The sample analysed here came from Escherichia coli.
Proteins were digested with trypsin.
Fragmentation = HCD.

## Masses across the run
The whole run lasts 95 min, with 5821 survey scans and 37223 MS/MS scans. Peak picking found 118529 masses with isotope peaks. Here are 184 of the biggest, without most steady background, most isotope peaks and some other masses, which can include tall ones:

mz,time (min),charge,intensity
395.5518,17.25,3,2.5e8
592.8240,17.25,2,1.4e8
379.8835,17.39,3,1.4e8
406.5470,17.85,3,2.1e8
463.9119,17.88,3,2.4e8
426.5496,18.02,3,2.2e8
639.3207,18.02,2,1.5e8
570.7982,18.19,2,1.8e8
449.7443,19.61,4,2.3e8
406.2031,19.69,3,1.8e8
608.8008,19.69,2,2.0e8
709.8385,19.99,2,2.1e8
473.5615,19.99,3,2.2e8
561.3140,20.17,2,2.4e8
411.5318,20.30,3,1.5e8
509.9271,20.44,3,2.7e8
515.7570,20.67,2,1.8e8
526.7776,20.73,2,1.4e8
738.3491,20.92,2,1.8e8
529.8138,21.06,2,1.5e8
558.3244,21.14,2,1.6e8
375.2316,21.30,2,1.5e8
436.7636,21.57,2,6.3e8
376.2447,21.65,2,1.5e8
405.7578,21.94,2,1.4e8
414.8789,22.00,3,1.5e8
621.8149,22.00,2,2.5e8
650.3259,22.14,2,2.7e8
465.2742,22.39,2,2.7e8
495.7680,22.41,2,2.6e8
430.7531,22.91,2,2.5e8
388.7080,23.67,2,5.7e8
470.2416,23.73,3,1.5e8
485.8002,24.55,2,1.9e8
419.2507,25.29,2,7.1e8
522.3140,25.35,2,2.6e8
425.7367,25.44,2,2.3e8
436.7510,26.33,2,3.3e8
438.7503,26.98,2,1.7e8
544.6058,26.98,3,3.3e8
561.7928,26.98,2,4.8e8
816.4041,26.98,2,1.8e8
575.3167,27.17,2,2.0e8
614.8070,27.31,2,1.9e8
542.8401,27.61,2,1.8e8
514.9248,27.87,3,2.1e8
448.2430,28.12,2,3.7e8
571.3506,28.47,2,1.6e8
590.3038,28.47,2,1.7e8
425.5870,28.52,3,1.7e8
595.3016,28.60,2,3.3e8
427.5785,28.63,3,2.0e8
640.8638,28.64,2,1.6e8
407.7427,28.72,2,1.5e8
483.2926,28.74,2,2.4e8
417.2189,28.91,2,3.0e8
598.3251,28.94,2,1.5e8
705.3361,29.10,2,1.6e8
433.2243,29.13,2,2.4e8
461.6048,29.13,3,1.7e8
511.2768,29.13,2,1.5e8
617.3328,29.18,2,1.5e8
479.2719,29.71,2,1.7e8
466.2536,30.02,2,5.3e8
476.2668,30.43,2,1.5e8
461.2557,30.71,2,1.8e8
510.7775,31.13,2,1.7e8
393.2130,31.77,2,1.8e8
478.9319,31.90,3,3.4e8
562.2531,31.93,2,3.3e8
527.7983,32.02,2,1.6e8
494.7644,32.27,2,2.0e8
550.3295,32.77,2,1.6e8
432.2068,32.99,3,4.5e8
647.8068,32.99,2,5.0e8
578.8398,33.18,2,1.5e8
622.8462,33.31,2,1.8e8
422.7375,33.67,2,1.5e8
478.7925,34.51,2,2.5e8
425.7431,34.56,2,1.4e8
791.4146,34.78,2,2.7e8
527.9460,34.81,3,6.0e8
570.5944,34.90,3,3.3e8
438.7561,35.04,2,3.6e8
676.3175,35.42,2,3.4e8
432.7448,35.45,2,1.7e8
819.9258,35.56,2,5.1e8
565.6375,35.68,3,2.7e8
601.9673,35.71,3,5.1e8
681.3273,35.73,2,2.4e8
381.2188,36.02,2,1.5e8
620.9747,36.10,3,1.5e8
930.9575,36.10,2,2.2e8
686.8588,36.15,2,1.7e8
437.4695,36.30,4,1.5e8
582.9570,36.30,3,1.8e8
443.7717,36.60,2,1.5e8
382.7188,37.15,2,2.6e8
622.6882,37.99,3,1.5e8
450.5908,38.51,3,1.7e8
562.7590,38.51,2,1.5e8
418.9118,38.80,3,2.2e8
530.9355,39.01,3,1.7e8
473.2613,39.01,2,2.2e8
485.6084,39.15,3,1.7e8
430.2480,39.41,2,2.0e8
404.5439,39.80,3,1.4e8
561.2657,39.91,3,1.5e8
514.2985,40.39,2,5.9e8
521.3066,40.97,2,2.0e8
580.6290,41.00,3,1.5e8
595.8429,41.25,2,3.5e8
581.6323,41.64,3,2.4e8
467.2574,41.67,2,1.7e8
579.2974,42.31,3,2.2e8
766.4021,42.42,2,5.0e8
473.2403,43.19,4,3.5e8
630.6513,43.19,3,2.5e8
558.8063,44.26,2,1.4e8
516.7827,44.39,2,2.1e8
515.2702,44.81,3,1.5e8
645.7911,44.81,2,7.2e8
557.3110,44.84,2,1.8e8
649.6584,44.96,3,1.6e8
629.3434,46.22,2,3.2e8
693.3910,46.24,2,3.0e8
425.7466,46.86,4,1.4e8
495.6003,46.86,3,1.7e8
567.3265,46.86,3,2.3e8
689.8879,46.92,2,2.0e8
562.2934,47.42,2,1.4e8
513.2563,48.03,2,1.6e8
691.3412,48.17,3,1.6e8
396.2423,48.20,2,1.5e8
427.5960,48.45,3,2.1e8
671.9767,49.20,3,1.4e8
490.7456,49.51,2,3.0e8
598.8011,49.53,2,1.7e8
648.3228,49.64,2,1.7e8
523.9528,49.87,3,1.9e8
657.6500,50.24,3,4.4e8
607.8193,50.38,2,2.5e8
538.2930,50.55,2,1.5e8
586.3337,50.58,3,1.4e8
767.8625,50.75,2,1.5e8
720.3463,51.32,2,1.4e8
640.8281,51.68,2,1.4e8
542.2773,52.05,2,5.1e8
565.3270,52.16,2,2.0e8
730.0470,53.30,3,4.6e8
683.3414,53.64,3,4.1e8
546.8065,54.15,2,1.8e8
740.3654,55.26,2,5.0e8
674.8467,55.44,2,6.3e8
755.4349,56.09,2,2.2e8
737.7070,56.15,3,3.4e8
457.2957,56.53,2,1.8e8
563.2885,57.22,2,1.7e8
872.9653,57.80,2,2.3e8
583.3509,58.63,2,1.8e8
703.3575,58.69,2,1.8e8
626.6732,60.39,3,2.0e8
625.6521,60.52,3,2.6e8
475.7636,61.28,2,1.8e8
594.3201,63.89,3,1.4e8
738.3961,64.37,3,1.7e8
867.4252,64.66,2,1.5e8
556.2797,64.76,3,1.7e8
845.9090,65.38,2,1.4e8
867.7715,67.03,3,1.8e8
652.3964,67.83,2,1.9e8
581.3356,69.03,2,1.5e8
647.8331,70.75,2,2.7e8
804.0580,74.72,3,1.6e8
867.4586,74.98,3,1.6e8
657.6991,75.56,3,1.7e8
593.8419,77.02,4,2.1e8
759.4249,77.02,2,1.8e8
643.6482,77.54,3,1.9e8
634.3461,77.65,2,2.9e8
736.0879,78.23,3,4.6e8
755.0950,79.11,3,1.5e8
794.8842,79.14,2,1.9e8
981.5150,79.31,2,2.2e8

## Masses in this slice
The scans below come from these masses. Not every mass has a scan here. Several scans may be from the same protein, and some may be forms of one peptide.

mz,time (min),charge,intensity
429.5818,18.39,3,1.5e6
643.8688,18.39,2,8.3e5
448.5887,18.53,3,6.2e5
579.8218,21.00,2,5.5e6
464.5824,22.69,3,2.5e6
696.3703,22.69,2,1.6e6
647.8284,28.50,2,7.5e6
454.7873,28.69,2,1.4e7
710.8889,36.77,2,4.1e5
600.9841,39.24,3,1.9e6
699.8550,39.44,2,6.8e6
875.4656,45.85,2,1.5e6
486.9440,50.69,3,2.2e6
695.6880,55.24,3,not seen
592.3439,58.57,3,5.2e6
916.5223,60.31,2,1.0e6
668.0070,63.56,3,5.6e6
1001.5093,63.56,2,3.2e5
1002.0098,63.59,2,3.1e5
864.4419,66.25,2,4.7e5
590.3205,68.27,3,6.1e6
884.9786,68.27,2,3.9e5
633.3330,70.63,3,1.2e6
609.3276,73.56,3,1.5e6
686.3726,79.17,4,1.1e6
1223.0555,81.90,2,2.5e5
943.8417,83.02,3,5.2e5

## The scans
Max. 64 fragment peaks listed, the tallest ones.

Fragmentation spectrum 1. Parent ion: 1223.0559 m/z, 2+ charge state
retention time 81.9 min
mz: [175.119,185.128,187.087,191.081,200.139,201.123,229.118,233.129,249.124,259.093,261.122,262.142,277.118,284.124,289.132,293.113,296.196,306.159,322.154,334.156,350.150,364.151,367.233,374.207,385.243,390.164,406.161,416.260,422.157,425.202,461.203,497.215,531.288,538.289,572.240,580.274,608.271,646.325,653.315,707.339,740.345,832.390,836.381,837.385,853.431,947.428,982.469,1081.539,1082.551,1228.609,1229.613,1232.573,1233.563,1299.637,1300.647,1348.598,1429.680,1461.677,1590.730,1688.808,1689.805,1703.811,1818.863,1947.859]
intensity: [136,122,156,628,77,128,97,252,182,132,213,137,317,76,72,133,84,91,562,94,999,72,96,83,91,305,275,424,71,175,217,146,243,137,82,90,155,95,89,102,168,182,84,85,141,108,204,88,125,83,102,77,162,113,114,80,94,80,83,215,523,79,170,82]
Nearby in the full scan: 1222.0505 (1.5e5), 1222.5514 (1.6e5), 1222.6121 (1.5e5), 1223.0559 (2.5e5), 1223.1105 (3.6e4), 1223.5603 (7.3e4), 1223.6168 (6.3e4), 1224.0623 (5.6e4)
Fragment assignments: 262.142 y2, 322.154 a2, 350.150 b2, 364.151 internal-YEA, 390.164 internal-EPY, 406.161 internal-FEE, 425.202 y3, 461.203 internal-PYEA, 497.215 b3, 538.289 y4, 608.271 internal-PYEAF, 653.315 y5, 707.339 internal-PYEAFV, 740.345 y6, 853.431 y7, 982.469 y8, 1081.539 y9, 1082.551 y9 iso1, 1228.609 y10, 1229.613 y10 iso1, 1299.637 y11, 1300.647 y11 iso1, 1688.808 y14, 1689.805 y14 iso1
Top hit: YWFEEPYEAFVELSDLYDK isolated at M+2
ID confidence: 99%
From: Spermidine N(1)-acetyltransferase (speG, P0A952)

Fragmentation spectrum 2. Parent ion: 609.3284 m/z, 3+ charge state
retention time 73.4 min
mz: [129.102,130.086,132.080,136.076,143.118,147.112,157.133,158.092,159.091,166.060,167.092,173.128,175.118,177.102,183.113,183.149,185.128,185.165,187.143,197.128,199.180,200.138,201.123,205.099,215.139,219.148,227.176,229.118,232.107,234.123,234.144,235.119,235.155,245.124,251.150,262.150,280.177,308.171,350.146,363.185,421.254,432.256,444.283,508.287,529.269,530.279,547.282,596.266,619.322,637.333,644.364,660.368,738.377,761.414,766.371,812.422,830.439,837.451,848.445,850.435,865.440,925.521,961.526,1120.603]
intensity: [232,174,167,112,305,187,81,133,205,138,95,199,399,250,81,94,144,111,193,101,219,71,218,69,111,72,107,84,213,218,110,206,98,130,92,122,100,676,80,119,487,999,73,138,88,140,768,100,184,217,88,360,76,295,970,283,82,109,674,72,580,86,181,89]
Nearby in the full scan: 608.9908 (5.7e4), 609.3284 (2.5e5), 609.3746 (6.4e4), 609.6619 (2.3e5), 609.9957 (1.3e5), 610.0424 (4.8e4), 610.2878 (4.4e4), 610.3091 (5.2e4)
Fragment assignments: 143.118 a1, 158.092 y1-17, 173.128 internal-LS-28, 175.118 y1, 183.113 internal-LS-18, 187.143 internal-TL-28, 197.128 internal-TL-18, 201.123 internal-LS, 215.139 internal-TL, 229.118 internal-EV, 245.124 y2-17, 251.150 internal-HL, 262.150 y2, 280.177 a2, 308.171 b2, 421.254 b3, 432.256 y4, 508.287 b4, 529.269 y5-18, 547.282 y5, 619.322 b5-18, 637.333 b5, 660.368 y6, 738.377 a6, 761.414 y7, 766.371 b6, 830.439 y8-18, 837.451 a7, 848.445 y8, 865.440 b7, 961.526 y9
Top hit: [+57.0215]-LHLSEEVLSTLDGISR
ID confidence: 70%
Runners-up: something else 30%
From: Pyridoxine 4-dehydrogenase (pdxI, P25906), if the peptide is right

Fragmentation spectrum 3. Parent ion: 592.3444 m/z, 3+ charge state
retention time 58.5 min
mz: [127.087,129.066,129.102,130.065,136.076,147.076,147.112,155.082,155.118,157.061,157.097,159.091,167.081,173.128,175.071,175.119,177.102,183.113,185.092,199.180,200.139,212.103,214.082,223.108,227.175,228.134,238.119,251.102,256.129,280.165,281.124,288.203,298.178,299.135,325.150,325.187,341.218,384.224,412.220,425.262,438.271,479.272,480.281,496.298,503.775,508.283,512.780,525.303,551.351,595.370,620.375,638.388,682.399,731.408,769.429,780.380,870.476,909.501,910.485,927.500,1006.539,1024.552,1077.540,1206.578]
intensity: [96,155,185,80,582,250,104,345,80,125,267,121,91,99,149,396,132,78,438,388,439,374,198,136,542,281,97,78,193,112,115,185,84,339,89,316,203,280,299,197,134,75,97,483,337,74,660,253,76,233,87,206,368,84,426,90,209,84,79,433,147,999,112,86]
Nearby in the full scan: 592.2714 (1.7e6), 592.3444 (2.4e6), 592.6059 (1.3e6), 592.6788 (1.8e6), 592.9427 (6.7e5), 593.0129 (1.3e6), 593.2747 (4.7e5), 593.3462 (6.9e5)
Fragment assignments: 127.087 internal-PG-28, 147.076 internal-SS-28, 155.082 internal-PG, 157.061 internal-SS-18, 157.097 a2, 167.081 b2-18, 175.071 internal-SS, 175.119 y1, 185.092 b2, 199.180 internal-IL-28, 200.139 internal-NI-28, 212.103 internal-PN, 227.175 internal-IL, 228.134 internal-NI, 238.119 internal-PGT-18, 256.129 internal-PGT, 281.124 b3-18, 288.203 y2, 299.135 b3, 325.187 internal-PNI, 341.218 internal-NIL, 384.224 a4, 412.220 b4, 425.262 y3, 438.271 internal-PNIL, 479.272 y4-17, 496.298 y4, 503.775 y10-18^2, 512.780 y10^2, 525.303 b5, 551.351 internal-PNILL, 595.370 y5, 620.375 b6-18, 638.388 b6, 682.399 y6, 769.429 y7, 870.476 y8, 927.500 y9, 1006.539 y10-18, 1024.552 y10
Top hit: SPNILLIPGTSSVAHLR
ID confidence: 99%
From: Pyridoxine 4-dehydrogenase (pdxI, P25906)

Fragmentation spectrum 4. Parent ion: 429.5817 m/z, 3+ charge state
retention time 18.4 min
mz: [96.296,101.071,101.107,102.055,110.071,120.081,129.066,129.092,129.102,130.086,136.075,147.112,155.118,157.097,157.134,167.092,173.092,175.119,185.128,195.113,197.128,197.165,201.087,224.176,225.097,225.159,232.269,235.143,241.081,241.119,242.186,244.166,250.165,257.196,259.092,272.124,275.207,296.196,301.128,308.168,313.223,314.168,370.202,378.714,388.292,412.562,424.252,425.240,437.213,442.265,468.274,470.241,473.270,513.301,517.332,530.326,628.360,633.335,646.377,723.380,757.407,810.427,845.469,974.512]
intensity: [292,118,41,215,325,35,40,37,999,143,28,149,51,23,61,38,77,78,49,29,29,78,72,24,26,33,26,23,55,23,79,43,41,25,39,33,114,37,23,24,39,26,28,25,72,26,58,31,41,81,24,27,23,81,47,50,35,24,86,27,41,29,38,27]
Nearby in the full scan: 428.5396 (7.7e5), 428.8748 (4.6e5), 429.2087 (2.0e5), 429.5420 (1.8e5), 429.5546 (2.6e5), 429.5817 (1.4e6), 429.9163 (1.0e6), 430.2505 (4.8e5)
Fragment assignments: 101.071 imm. Q, 101.107 a1, 102.055 imm. E, 129.102 y1-18, 130.086 y1-17, 147.112 y1, 224.176 b2-18, 225.159 b2-17, 242.186 b2, 250.165 y4-18^2, 257.196 y2-18, 272.124 internal-AEA, 275.207 y2, 296.196 b3-17, 313.223 b3, 314.168 internal-LAE, 378.714 y6-18^2, 388.292 y3, 424.252 b4-18, 425.240 b4-17, 442.265 b4, 513.301 b5, 517.332 y4, 628.360 y5-18, 646.377 y5, 757.407 y6-17, 845.469 y7, 974.512 y8
Top hit: KLAEAQEELKK
ID confidence: 99%
From: Protein YqjC (yqjC, P42616)

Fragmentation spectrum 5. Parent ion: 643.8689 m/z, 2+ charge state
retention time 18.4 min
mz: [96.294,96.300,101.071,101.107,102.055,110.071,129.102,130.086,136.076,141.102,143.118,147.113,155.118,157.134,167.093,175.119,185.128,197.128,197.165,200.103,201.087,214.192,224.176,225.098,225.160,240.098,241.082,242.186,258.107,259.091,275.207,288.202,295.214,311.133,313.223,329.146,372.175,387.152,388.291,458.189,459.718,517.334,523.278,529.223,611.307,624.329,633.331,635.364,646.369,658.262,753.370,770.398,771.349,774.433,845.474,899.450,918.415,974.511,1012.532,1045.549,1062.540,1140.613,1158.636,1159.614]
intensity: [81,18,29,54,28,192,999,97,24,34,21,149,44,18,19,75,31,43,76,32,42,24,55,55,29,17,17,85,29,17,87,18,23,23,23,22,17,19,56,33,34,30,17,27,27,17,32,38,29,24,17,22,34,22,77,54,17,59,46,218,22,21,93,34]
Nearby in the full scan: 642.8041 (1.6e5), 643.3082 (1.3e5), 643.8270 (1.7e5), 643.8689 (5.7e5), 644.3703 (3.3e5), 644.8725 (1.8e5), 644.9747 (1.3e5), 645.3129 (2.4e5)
The same neutral mass as scan 4, at another charge and at about the same time. The peaks in common include scan 4's b3, y1, y2, y3, y4, y5, y7 and y8.
Fragment assignments: 101.071 imm. Q, 101.107 a1, 102.055 imm. E, 129.102 y1-18, 130.086 y1-17, 147.113 y1, 214.192 a2, 224.176 b2-18, 225.160 b2-17, 242.186 b2, 275.207 y2, 295.214 b3-18, 311.133 internal-EAQ-18, 313.223 b3, 329.146 internal-EAQ, 372.175 internal-EEL, 387.152 internal-QEE, 388.291 y3, 458.189 internal-EAQE, 517.334 y4, 523.278 y9^2, 624.329 b6-17, 635.364 precursor-17^2, 646.369 y5, 753.370 b7-17, 770.398 b7, 774.433 y6, 845.474 y7, 899.450 b8, 974.511 y8, 1012.532 b9, 1045.549 y9, 1140.613 b10, 1158.636 y10
Top hit: KLAEAQEELKK
ID confidence: 99%
From: Protein YqjC (yqjC, P42616)

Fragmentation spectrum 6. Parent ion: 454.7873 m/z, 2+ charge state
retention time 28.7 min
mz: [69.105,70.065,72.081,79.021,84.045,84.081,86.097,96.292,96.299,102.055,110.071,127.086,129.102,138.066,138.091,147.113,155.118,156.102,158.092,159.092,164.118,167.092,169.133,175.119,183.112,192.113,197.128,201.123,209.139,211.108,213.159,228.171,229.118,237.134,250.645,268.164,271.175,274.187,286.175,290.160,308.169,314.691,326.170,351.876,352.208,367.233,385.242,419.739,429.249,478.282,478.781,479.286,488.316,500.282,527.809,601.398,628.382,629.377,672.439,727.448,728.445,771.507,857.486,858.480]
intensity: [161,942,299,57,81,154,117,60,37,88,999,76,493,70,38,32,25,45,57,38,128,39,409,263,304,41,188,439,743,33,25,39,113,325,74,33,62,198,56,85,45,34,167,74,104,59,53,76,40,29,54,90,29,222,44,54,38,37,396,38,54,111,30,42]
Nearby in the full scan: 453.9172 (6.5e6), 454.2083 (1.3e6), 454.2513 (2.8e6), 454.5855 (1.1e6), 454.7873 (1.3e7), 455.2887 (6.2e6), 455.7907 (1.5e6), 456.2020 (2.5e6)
Fragment assignments: 72.081 imm. V, 86.097 imm. L/I, 110.071 imm. H, 158.092 y1-17, 175.119 y1, 209.139 a2, 237.134 b2, 268.164 internal-AIT-18, 271.175 y2-17, 286.175 internal-AIT, 290.160 b3-18, 308.169 b3, 385.242 internal-VAIT, 488.316 y4, 601.398 y5, 672.439 y6, 771.507 y7
Top hit: HVAITVLR
ID confidence: 99%
From: Pyridoxine 4-dehydrogenase (pdxI, P25906)

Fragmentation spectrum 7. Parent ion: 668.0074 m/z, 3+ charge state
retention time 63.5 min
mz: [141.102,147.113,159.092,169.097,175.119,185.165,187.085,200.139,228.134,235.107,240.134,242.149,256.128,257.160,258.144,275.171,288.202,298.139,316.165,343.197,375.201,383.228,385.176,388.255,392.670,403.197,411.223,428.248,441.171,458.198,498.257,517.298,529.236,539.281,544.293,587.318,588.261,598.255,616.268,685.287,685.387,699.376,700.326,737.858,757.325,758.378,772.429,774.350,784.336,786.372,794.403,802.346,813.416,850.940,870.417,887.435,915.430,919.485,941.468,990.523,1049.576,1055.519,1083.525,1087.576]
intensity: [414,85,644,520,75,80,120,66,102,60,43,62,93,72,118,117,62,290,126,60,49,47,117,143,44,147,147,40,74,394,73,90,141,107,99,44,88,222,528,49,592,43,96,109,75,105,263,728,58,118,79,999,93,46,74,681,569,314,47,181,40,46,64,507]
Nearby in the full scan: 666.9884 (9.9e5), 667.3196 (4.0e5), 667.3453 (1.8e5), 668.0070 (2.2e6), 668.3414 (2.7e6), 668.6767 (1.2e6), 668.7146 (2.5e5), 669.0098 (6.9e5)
Fragment assignments: 141.102 internal-PA-28, 147.113 y1, 159.092 imm. W, 169.097 internal-PA, 235.107 internal-FS, 242.149 internal-LQ, 256.128 internal-SPA, 257.160 y2-18, 258.144 y2-17, 275.171 y2, 298.139 internal-PAE, 316.165 internal-PAF, 343.197 y6^2, 388.255 y3, 392.670 b7-18^2, 403.197 internal-PAFS, 411.223 internal-PAEL, 441.171 b4-17, 458.198 b4, 517.298 y4, 529.236 b5, 539.281 internal-PAELQ, 544.293 y10^2, 598.255 b6-18, 616.268 b6, 685.387 y6, 774.350 a7, 784.336 b7-18, 802.346 b7, 887.435 a8, 915.430 b8, 919.485 y8, 990.523 y9, 1055.519 a10, 1083.525 b10, 1087.576 y10
Top hit: RGEDASWLPAFSPAELQK
ID confidence: 99%
From: Pyridoxine 4-dehydrogenase (pdxI, P25906)

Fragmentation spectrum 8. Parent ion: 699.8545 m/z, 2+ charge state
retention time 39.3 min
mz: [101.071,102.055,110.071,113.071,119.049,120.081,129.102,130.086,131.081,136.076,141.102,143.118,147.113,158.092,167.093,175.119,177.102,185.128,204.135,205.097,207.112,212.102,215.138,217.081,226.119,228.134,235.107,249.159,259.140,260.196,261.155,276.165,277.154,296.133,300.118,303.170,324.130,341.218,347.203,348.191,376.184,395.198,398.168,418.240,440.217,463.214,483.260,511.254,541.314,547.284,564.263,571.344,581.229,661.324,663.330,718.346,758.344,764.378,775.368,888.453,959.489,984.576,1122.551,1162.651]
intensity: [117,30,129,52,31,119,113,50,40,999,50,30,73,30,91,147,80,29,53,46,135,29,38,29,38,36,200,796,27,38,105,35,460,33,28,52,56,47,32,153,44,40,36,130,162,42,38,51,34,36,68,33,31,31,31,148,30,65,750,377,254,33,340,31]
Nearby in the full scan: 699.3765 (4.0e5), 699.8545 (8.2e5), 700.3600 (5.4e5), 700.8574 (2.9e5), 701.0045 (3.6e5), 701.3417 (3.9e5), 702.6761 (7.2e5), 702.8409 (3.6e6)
Fragment assignments: 102.055 imm. E, 136.076 imm. Y, 158.092 y1-17, 175.119 y1, 185.128 internal-AL, 207.112 internal-YA-28, 228.134 internal-LGG, 235.107 internal-YA, 249.159 a2, 276.165 y2, 277.154 b2, 347.203 y3, 348.191 internal-IYA, 418.240 y4, 440.217 b3, 483.260 a4, 511.254 b4, 547.284 y5, 661.324 y6, 718.346 y7, 758.344 y8-17, 775.368 y8, 888.453 y9, 959.489 y10, 1122.551 y11
Top hit: YIYALGGNEAATR
ID confidence: 99%
From: Ribose import permease protein RbsC (rbsC, P0AGI3)

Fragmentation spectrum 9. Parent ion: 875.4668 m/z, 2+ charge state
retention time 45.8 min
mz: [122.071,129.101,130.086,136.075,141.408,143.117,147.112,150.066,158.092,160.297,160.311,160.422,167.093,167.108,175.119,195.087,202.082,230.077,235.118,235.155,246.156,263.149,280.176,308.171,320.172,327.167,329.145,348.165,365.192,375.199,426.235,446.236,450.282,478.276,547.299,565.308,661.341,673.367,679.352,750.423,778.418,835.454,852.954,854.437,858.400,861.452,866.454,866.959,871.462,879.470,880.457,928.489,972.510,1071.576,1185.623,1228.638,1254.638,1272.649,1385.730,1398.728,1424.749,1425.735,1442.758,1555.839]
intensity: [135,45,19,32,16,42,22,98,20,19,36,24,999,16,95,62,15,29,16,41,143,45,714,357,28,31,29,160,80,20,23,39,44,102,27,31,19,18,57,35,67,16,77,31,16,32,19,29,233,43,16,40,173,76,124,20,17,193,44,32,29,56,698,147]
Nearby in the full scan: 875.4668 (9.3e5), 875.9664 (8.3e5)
Fragment assignments: 158.092 y1-17, 167.093 a1, 175.119 y1, 202.082 internal-SN, 246.156 y2, 280.176 a2, 308.171 b2, 327.167 internal-PTQ, 365.192 b3, 375.199 y3, 426.235 internal-PTQV, 446.236 y4, 450.282 a4, 478.276 b4, 547.299 b5-18, 565.308 b5, 661.341 b6-18, 673.367 y6, 679.352 b6, 750.423 a7, 778.418 b7, 854.437 y8-17, 861.452 b8-18, 866.454 precursor-18^2, 866.959 precursor-17^2, 871.462 y8, 879.470 b8, 972.510 y9, 1071.576 y10, 1185.623 y11, 1254.638 y12-18, 1272.649 y12, 1385.730 y13, 1424.749 y14-18, 1425.735 y14-17, 1442.758 y14, 1555.839 y15
Top hit: H[+57.0215]IGLSNVTPTQVAEAR
ID confidence: 60%
Runners-up: [+57.0215]-HIGLSNVTPTQVAEAR 30%
The doubt is over which residue is modified.
From: Pyridoxine 4-dehydrogenase (pdxI, P25906)

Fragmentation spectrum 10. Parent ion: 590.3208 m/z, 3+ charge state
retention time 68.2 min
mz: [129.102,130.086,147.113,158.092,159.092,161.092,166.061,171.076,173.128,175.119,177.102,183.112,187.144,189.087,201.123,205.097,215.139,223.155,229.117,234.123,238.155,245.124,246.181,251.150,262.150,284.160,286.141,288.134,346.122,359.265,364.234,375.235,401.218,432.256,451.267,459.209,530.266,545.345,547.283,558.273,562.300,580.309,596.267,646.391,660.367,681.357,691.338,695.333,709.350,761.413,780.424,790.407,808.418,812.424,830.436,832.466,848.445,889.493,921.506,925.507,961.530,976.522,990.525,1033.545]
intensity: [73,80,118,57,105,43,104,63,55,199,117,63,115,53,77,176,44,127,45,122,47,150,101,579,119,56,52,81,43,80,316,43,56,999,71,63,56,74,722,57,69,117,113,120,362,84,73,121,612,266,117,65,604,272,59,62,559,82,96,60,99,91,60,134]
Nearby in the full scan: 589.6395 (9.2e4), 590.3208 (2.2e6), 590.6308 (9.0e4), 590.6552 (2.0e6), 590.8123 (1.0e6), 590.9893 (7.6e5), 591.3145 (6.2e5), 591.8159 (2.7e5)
Fragment assignments: 158.092 y1-17, 161.092 internal-ST-28, 171.076 internal-ST-18, 173.128 internal-LS-28, 175.119 y1, 183.112 internal-LS-18, 187.144 internal-TL-28, 189.087 internal-ST, 201.123 internal-LS, 215.139 internal-TL, 223.155 a2, 229.117 internal-EV, 245.124 y2-17, 251.150 b2, 262.150 y2, 286.141 internal-LDG, 346.122 internal-SEE, 364.234 b3, 375.235 y3, 432.256 y4, 451.267 b4, 459.209 internal-LSEE, 547.283 y5, 562.300 b5-18, 580.309 b5, 660.367 y6, 681.357 a6, 691.338 b6-18, 709.350 b6, 761.413 y7, 780.424 a7, 790.407 b7-18, 808.418 b7, 830.436 y8-18, 848.445 y8, 921.506 b8, 961.530 y9, 990.525 b9-18
Top hit: LHLSEEVLSTLDGISR
ID confidence: 99%
From: Pyridoxine 4-dehydrogenase (pdxI, P25906)

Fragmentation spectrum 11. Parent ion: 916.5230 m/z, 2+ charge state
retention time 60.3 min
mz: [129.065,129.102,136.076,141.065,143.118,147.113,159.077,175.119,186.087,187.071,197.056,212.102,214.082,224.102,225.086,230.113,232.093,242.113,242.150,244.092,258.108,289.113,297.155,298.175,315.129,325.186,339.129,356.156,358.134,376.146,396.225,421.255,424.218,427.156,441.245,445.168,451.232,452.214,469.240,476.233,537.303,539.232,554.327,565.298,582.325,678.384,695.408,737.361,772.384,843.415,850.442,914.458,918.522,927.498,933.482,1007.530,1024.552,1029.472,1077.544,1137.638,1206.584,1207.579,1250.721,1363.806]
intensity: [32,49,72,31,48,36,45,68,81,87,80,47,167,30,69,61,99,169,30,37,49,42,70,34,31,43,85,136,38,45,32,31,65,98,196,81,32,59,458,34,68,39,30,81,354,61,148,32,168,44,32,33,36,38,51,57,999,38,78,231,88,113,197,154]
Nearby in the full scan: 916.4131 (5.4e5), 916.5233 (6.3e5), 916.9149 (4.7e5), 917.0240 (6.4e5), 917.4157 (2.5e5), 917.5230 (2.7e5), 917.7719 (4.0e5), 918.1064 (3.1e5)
Compared with scan 3, this peptide measures about 57.02 Da heavier. The peaks in common include that scan's y1, y9 and y10. Moved by the same mass: that scan's b2 to 242.113, b3 to 356.156, b4 to 469.240, b5 to 582.325, b6 to 695.408.
Fragment assignments: 141.065 internal-GT-18, 159.077 internal-GT, 175.119 y1, 212.102 internal-PN, 224.102 b2-18, 242.113 b2, 325.186 internal-PNI, 339.129 b3-17, 356.156 b3, 421.255 internal-VAHL, 441.245 a4, 451.232 b4-18, 452.214 b4-17, 469.240 b4, 554.327 a5, 565.298 b5-17, 582.325 b5, 678.384 b6-17, 695.408 b6, 927.498 y9, 1007.530 y10-17, 1024.552 y10, 1137.638 y11, 1250.721 y12, 1363.806 y13
Top hit: [+57.0215]-SPNILLIPGTSSVAHLR
ID confidence: 70%
Runners-up: something else 30%
From: Pyridoxine 4-dehydrogenase (pdxI, P25906), if the peptide is right

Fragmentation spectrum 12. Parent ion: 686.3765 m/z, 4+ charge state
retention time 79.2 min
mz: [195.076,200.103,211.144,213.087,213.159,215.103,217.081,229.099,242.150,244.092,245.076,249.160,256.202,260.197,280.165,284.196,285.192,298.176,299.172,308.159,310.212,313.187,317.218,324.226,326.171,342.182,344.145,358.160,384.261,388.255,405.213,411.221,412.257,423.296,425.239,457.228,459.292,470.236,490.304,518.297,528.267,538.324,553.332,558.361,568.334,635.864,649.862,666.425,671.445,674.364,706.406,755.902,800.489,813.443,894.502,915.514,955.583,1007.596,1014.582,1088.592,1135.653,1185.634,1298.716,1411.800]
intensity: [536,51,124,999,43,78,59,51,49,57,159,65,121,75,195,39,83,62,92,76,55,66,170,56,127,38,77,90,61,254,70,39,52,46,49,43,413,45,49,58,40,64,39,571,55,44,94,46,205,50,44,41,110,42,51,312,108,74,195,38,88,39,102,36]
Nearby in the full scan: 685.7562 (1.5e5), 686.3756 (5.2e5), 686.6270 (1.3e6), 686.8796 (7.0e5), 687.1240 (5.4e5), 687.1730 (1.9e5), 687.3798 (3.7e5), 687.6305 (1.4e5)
Fragment assignments: no assignments
Top hit: no peptide assigned

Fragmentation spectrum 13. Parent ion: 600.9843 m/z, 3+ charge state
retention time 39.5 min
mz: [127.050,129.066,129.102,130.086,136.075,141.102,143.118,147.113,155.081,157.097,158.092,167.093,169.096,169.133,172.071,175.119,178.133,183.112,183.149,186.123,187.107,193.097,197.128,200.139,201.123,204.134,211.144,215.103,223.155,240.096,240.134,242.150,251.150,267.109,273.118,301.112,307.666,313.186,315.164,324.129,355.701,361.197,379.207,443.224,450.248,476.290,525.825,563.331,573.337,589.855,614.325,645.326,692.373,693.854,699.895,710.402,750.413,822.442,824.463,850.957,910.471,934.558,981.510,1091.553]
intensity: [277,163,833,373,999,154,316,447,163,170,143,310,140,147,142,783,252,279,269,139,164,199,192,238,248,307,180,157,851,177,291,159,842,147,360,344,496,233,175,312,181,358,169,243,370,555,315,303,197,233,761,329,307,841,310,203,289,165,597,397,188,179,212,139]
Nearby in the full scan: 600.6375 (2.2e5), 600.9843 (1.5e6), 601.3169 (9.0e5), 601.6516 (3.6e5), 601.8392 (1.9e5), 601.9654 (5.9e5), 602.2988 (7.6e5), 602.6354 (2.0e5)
Fragment assignments: 129.102 y1-18, 130.086 y1-17, 147.113 y1, 186.123 y2-18, 187.107 y2-17, 204.134 y2, 223.155 a2, 251.150 b2, 313.186 internal-LQA, 315.164 y3-17, 355.701 y6^2, 361.197 b3-18, 379.207 b3, 443.224 y4-17, 450.248 b4, 563.331 b5, 573.337 y5, 692.373 b6, 710.402 y6, 910.471 y8, 981.510 y9, 1091.553 b10
Top hit: HLQALEQAAEHLQQGK
ID confidence: 99%
From: tRNA modification GTPase MnmE (mnmE, Q8XB41)

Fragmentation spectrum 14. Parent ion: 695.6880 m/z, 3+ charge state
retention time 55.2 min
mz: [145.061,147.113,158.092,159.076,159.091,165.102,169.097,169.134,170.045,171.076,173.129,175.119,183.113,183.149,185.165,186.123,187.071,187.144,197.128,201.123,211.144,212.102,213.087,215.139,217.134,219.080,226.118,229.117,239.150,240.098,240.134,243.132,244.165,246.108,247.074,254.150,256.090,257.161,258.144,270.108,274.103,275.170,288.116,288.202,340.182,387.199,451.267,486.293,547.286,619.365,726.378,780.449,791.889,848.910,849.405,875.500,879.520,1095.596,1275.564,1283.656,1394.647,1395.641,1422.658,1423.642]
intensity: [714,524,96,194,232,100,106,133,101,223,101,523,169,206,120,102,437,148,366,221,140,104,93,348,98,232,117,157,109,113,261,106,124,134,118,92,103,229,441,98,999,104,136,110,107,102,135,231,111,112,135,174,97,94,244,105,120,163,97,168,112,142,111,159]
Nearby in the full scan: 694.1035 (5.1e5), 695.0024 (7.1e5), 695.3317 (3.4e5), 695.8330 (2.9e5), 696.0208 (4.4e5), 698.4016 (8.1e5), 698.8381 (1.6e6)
Fragment assignments: 158.092 y1-17, 159.076 a2, 175.119 y1, 187.071 b2, 288.202 y2, 780.449 y7, 879.520 y8, 1095.596 y10, 1283.656 y12
Top hit: ADITGETLGMSEVNGHALIR isolated at M+1
ID confidence: 90%
From: tRNA modification GTPase MnmE (mnmE, Q8XB41)

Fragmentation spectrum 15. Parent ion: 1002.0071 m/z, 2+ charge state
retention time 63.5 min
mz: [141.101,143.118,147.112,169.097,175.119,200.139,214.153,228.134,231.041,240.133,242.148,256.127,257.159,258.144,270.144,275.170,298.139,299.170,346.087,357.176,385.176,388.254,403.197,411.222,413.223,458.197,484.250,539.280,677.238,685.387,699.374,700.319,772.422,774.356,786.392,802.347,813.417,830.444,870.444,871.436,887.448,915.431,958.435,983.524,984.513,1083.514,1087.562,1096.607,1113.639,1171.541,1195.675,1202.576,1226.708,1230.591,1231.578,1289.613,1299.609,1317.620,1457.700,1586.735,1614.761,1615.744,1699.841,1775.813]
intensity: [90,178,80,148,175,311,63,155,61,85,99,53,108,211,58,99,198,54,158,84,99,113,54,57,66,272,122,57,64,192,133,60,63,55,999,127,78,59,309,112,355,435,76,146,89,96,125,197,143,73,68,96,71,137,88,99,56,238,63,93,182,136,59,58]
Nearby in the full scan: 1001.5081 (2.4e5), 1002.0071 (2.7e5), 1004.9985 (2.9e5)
Fragment assignments: 147.112 y1, 256.127 internal-SPA, 257.159 y2-18, 258.144 y2-17, 275.170 y2, 298.139 internal-PAE, 388.254 y3, 403.197 internal-PAFS, 411.222 internal-PAEL, 458.197 b4, 539.280 internal-PAELQ, 685.387 y6, 772.422 y7, 774.356 a7, 802.347 b7, 915.431 b8, 1083.514 b10, 1087.562 y10, 1230.591 b11, 1299.609 b12-18, 1317.620 b12, 1614.761 b15
Top hit: RGEDASWLPAFSPAELQK isolated at M+1
ID confidence: 99%
From: Pyridoxine 4-dehydrogenase (pdxI, P25906)

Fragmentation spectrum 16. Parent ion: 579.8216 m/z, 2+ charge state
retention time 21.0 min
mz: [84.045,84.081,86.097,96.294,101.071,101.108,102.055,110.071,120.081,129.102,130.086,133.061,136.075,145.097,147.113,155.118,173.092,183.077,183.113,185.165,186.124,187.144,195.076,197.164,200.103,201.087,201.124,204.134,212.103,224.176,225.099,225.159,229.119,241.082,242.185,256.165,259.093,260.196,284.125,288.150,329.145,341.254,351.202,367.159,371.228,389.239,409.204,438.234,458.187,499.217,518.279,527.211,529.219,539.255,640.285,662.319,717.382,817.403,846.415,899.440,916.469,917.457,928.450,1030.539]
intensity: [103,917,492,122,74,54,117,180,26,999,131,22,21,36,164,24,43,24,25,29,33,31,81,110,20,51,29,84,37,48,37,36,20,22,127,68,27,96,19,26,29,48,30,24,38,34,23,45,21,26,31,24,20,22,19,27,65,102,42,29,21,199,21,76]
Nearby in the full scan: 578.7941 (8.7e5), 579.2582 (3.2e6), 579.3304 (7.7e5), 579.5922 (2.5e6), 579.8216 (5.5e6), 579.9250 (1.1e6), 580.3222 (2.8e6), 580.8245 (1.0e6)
Compared with scan 5, the neutral mass is about 128.09 Da lighter. Recurring here: scan 5's b2, b8 and y1. Moved by the same mass: that scan's y3 to 260.196 (y2 here), y4 to 389.239 (y3 here), y5 to 518.279 (y4 here), y7 to 717.382 (y6 here), y8 to 846.415 (y7 here).
Fragment assignments: 84.045 imm. E-18, 84.081 imm. K-17, 86.097 imm. L/I, 101.071 imm. Q, 101.108 a1, 102.055 imm. E, 129.102 y1-18, 130.086 y1-17, 147.113 y1, 224.176 b2-18, 225.159 b2-17, 242.185 b2, 260.196 y2, 329.145 internal-EAQ, 371.228 y3-18, 389.239 y3, 458.187 internal-EAQE, 518.279 y4, 717.382 y6, 846.415 y7, 899.440 b8, 917.457 y8, 1030.539 y9
Top hit: KLAEAQEELK
ID confidence: 99%
From: Protein YqjC (yqjC, P42616)

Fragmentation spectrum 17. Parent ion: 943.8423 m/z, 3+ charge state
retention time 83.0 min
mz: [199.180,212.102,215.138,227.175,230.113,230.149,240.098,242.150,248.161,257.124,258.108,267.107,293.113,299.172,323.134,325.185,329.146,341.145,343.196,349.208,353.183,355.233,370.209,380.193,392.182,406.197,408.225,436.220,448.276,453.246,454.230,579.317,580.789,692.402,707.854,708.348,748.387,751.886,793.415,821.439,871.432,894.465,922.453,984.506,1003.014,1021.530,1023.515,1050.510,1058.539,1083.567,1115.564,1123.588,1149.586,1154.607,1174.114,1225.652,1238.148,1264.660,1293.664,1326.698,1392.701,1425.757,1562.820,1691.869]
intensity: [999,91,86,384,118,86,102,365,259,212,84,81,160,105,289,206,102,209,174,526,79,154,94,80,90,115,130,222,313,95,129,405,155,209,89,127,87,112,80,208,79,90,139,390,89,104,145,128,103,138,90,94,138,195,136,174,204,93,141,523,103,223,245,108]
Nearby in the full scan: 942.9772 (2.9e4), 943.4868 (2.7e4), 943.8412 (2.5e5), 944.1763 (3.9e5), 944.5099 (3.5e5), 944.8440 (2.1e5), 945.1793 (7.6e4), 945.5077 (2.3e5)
Fragment assignments: 199.180 a2, 212.102 internal-GAT-18, 215.138 internal-TL, 227.175 b2, 230.113 internal-GAT, 230.149 y2-18, 240.098 internal-QE-18, 242.150 internal-LQ, 248.161 y2, 257.124 internal-QGA, 258.108 internal-QE, 267.107 internal-EH, 293.113 internal-YE, 299.172 internal-LQG, 325.185 internal-TLQ-18, 329.146 internal-QEA, 343.196 internal-TLQ, 349.208 y3, 355.233 b3, 370.209 internal-LQGA, 380.193 internal-LEH, 392.182 internal-VYE, 406.197 internal-YEI, 448.276 y4, 579.317 y5, 692.402 y6, 821.439 y7, 894.465 y16-17^2, 984.506 y8, 1003.014 y18^2, 1058.539 y19-17^2, 1083.567 y9, 1123.588 y20^2, 1154.607 y10, 1174.114 y21^2, 1225.652 y11, 1238.148 y23^2, 1293.664 y24-17^2, 1326.698 y12, 1425.757 y13, 1562.820 y14, 1691.869 y15
Top hit: LLQGATLQEALEHVTAAVYEIMVTTK
ID confidence: 99%
From: Pyridoxal kinase PdxY (pdxY, Q8X649)

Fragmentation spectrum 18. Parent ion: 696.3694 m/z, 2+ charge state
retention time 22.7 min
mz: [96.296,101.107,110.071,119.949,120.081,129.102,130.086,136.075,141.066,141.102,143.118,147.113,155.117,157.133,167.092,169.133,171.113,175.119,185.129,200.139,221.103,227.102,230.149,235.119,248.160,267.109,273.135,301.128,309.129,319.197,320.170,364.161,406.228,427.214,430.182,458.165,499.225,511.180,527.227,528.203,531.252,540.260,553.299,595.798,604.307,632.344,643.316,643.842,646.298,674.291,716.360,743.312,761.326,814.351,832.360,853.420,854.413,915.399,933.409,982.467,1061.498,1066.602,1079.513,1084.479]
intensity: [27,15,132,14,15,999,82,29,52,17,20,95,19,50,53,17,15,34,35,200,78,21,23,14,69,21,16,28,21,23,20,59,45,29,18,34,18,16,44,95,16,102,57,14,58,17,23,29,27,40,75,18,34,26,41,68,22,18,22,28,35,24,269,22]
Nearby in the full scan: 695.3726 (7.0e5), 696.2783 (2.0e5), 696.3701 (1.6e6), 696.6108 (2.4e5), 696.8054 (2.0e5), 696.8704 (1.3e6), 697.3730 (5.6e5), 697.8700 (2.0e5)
Fragment assignments: 101.107 imm. K, 110.071 imm. H, 120.081 imm. F, 129.102 y1-18, 130.086 y1-17, 136.075 imm. Y, 147.113 y1, 157.133 a2, 185.129 b2, 230.149 y2-18, 248.160 y2, 319.197 y3, 364.161 internal-PEH, 406.228 y4, 427.214 y7^2, 527.227 internal-PEHY, 531.252 y9-18^2, 540.260 y9^2, 553.299 y5, 595.798 y10-17^2, 604.307 y10^2, 674.291 internal-PEHYF, 716.360 y6, 761.326 internal-PEHYFS, 853.420 y7, 982.467 y8, 1061.498 y9-18, 1079.513 y9
Top hit: IAKPEHYFSATK
ID confidence: 99%
From: Pyridoxal kinase PdxY (pdxY, Q8X649)

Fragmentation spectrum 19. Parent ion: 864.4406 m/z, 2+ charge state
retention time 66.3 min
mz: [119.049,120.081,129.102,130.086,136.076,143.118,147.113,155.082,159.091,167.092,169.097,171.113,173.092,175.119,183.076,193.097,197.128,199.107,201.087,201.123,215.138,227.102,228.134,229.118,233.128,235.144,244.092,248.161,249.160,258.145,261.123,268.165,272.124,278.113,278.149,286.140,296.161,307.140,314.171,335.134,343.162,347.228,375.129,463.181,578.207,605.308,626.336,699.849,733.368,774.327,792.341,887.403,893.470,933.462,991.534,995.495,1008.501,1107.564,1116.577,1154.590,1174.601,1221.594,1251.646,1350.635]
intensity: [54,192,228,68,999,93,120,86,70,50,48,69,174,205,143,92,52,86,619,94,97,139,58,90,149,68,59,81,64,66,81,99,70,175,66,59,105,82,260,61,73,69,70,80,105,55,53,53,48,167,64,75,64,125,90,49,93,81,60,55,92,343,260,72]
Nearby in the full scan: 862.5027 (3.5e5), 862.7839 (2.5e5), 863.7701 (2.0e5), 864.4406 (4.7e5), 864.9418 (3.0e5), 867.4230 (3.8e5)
Fragment assignments: 129.102 y1-18, 130.086 y1-17, 136.076 imm. Y, 147.113 y1, 173.092 a2, 183.076 b2-18, 201.087 b2, 248.161 y2, 296.161 b3-18, 314.171 b3, 347.228 y3, 463.181 internal-PYSD, 578.207 internal-PYSDD, 991.534 y9, 1154.590 y10, 1251.646 y11
Top hit: EALYPYSDDLTIVTK
ID confidence: 99%
From: Pyridoxine 4-dehydrogenase (pdxI, P25906)

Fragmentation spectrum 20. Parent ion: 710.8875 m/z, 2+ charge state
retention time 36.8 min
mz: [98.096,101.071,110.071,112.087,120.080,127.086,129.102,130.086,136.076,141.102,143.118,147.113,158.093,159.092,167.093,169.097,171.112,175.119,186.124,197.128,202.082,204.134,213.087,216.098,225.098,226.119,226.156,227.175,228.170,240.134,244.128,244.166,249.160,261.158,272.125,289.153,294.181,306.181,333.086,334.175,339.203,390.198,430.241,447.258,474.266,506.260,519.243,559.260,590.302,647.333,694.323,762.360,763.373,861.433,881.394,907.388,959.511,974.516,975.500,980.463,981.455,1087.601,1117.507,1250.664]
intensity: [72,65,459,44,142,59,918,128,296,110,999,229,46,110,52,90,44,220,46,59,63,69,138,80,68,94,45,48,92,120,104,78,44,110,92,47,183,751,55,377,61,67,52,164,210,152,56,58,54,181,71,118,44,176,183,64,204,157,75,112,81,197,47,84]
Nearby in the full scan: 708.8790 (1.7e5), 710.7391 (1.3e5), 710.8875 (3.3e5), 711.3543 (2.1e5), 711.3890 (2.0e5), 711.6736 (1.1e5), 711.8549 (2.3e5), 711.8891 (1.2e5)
Fragment assignments: 129.102 y1-18, 130.086 y1-17, 136.076 imm. Y, 143.118 a1, 147.113 y1, 171.112 b1, 227.175 internal-LI, 244.128 internal-DK, 306.181 a2, 334.175 b2, 390.198 y3, 447.258 b3, 519.243 y4, 647.333 y5, 762.360 y6, 861.433 y7, 974.516 y8, 1087.601 y9, 1250.664 y10
Top hit: [+57.0215]-LYLIVDKENEK
ID confidence: 85%
Runners-up: something else 15%
From: Spermidine N(1)-acetyltransferase (speG, P0A952)

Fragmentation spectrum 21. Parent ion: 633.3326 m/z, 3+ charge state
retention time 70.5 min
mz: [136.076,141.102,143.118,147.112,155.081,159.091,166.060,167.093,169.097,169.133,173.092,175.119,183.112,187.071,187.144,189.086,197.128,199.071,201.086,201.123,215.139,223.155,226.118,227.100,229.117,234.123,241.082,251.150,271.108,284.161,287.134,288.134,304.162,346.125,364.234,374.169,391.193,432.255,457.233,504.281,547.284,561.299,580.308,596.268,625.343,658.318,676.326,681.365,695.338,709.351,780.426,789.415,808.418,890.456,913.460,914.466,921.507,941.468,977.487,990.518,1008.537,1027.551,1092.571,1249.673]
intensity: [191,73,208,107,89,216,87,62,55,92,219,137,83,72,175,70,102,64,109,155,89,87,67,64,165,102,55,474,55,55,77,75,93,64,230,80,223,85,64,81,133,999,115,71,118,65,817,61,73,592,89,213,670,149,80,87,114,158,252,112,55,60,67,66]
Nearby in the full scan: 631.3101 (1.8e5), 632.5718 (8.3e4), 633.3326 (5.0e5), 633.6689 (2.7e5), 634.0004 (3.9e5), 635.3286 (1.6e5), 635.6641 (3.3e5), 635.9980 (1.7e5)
Relative to scan 10, this peptide measures about 129.04 Da heavier. The peaks in common include scan 10's b2, b3, b5, b6, b7 and b8. Shifted by that mass: scan 10's y1 to 304.162 (y2 here), y2 to 391.193 (y3 here), y3 to 504.281 (y4 here), y4 to 561.299 (y5 here), y5 to 676.326 (y6 here).
Fragment assignments: 183.112 internal-LS-18, 187.144 internal-TL-28, 189.086 internal-ST, 197.128 internal-TL-18, 201.123 internal-LS, 215.139 internal-TL, 223.155 a2, 229.117 internal-EV, 251.150 b2, 287.134 y2-17, 304.162 y2, 346.125 internal-SEE, 364.234 b3, 374.169 y3-17, 391.193 y3, 504.281 y4, 561.299 y5, 580.308 b5, 658.318 y6-18, 676.326 y6, 709.351 b6, 780.426 a7, 789.415 y7, 808.418 b7, 890.456 y8, 921.507 b8, 977.487 y9, 990.518 b9-18, 1008.537 b9
Top hit: LHLSEEVLSTLDGISRE
ID confidence: 99%
From: Pyridoxine 4-dehydrogenase (pdxI, P25906)

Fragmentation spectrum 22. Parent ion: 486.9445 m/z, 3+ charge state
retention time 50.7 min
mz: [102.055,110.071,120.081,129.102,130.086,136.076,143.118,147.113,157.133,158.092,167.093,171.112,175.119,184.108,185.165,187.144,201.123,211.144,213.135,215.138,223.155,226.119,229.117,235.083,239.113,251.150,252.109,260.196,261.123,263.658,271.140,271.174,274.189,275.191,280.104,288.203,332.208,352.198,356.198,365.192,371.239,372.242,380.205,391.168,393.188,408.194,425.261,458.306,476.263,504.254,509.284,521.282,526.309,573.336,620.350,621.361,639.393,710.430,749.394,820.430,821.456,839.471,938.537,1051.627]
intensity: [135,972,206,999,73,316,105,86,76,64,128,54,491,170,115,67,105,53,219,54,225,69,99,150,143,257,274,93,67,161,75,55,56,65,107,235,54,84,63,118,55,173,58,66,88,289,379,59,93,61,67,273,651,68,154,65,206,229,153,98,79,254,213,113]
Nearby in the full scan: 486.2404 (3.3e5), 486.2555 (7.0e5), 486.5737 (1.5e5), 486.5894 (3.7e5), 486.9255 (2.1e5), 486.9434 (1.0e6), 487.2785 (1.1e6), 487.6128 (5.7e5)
Fragment assignments: 102.055 imm. E, 110.071 imm. H, 129.102 a1, 158.092 y1-17, 175.119 y1, 187.144 internal-LT-28, 201.123 internal-VE-28, 213.135 y3^2, 215.138 internal-LT, 223.155 internal-HL-28, 229.117 internal-VE, 239.113 internal-TH, 251.150 internal-HL, 252.109 internal-NH, 263.658 y4^2, 271.140 b2, 271.174 y2-17, 288.203 y2, 352.198 internal-LTH, 365.192 internal-NHL, 380.205 a3, 391.168 b3-17, 408.194 b3, 425.261 y3, 504.254 b4-17, 509.284 y4-17, 521.282 b4, 526.309 y4, 620.350 b5, 639.393 y5, 710.430 y6, 749.394 b6, 820.430 b7, 821.456 y7-18, 839.471 y7, 938.537 y8, 1051.627 y9
Top hit: [+57.0215]-VNHLVEALTHLR
ID confidence: 70%
Runners-up: something else 30%
From: tRNA modification GTPase MnmE (mnmE, Q8XB41), if the peptide is right

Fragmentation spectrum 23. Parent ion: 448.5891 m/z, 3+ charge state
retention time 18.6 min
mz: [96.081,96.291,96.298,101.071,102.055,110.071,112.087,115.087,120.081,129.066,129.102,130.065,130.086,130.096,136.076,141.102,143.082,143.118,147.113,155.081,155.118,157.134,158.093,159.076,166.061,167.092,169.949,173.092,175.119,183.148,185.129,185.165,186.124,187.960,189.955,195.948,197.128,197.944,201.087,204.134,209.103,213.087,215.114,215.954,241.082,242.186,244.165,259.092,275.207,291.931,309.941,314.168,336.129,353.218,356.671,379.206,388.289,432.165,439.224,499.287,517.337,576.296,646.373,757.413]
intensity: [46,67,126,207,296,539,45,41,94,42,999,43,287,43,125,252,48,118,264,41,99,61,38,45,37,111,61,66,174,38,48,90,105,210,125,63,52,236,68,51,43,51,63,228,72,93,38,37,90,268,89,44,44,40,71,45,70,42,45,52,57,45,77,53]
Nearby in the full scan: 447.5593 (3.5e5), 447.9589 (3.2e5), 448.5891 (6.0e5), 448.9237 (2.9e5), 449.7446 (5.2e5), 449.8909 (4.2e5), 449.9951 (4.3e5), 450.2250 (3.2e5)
Fragment assignments: 101.071 imm. Q, 102.055 imm. E, 129.102 y1-18, 130.086 y1-17, 141.102 b2-18^2, 147.113 y1, 186.124 b1, 275.207 y2, 353.218 b3-17, 379.206 y6-17^2, 388.289 y3, 499.287 b4, 517.337 y4, 646.373 y5, 757.413 y6-17
Top hit: [+57.0215]-KLAEAQEELKK
ID confidence: 45%
Runners-up: KLAE[+57.0215]AQEELKK 5%; K[+57.0215]LAEAQEELKK 5%; something else 45%
The doubt is over which residue is modified.
From: Protein YqjC (yqjC, P42616), if the peptide is right

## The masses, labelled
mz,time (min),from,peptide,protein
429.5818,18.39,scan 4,KLAEAQEELKK,yqjC
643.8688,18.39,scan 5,KLAEAQEELKK,yqjC
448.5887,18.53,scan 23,[+57.0215]-KLAEAQEELKK (only a guess),"yqjC, if the peptide is right"
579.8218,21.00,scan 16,KLAEAQEELK,yqjC
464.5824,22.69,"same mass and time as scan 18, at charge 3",IAKPEHYFSATK,pdxY
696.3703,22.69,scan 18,IAKPEHYFSATK,pdxY
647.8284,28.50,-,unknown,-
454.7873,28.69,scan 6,HVAITVLR,pdxI
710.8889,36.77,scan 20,[+57.0215]-LYLIVDKENEK,speG
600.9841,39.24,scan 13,HLQALEQAAEHLQQGK,mnmE
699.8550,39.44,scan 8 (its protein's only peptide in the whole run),YIYALGGNEAATR,rbsC (rests on one peptide)
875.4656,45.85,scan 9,H[+57.0215]IGLSNVTPTQVAEAR (site uncertain),pdxI
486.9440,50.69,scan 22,[+57.0215]-VNHLVEALTHLR (uncertain),"mnmE, if the peptide is right"
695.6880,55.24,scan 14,ADITGETLGMSEVNGHALIR isolated at M+1,mnmE
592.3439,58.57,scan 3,SPNILLIPGTSSVAHLR,pdxI
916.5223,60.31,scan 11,[+57.0215]-SPNILLIPGTSSVAHLR (uncertain),"pdxI, if the peptide is right"
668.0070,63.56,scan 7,RGEDASWLPAFSPAELQK,pdxI
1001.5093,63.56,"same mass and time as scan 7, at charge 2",RGEDASWLPAFSPAELQK,pdxI
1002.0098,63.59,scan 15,RGEDASWLPAFSPAELQK isolated at M+1,pdxI
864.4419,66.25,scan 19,EALYPYSDDLTIVTK,pdxI
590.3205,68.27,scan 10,LHLSEEVLSTLDGISR,pdxI
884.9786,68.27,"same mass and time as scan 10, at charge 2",LHLSEEVLSTLDGISR,pdxI
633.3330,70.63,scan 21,LHLSEEVLSTLDGISRE,pdxI
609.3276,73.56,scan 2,[+57.0215]-LHLSEEVLSTLDGISR (uncertain),"pdxI, if the peptide is right"
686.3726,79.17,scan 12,unknown,-
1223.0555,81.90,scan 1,YWFEEPYEAFVELSDLYDK isolated at M+2,speG
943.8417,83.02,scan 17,LLQGATLQEALEHVTAAVYEIMVTTK,pdxY

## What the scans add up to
- Scans 1 and 20: 2 peptides of Spermidine N(1)-acetyltransferase (speG, P0A952). These scans cover residues 32-50 and 120-130 of its 186 residues.
- Scans 3, 6, 7, 9, 10, 15, 19 and 21: 7 peptides of Pyridoxine 4-dehydrogenase (pdxI, P25906). These scans cover residues 36-43, 70-84, 89-106, 158-173, 246-262 and 270-286 of its 286 residues. Scans 2 and 11 may belong here too.
- Scans 4, 5 and 16: 2 peptides of Protein YqjC (yqjC, P42616). These scans cover residues 106-116 of its 122 residues. Scan 23 may belong here too.
- Scans 13 and 14: 2 peptides of tRNA modification GTPase MnmE (mnmE, Q8XB41). These scans cover residues 337-356 and 392-407 of its 454 residues. Scan 22 may belong here too.
- Scans 17 and 18: 2 peptides of Pyridoxal kinase PdxY (pdxY, Q8X649). These scans cover residues 234-259 and 275-286 of its 287 residues.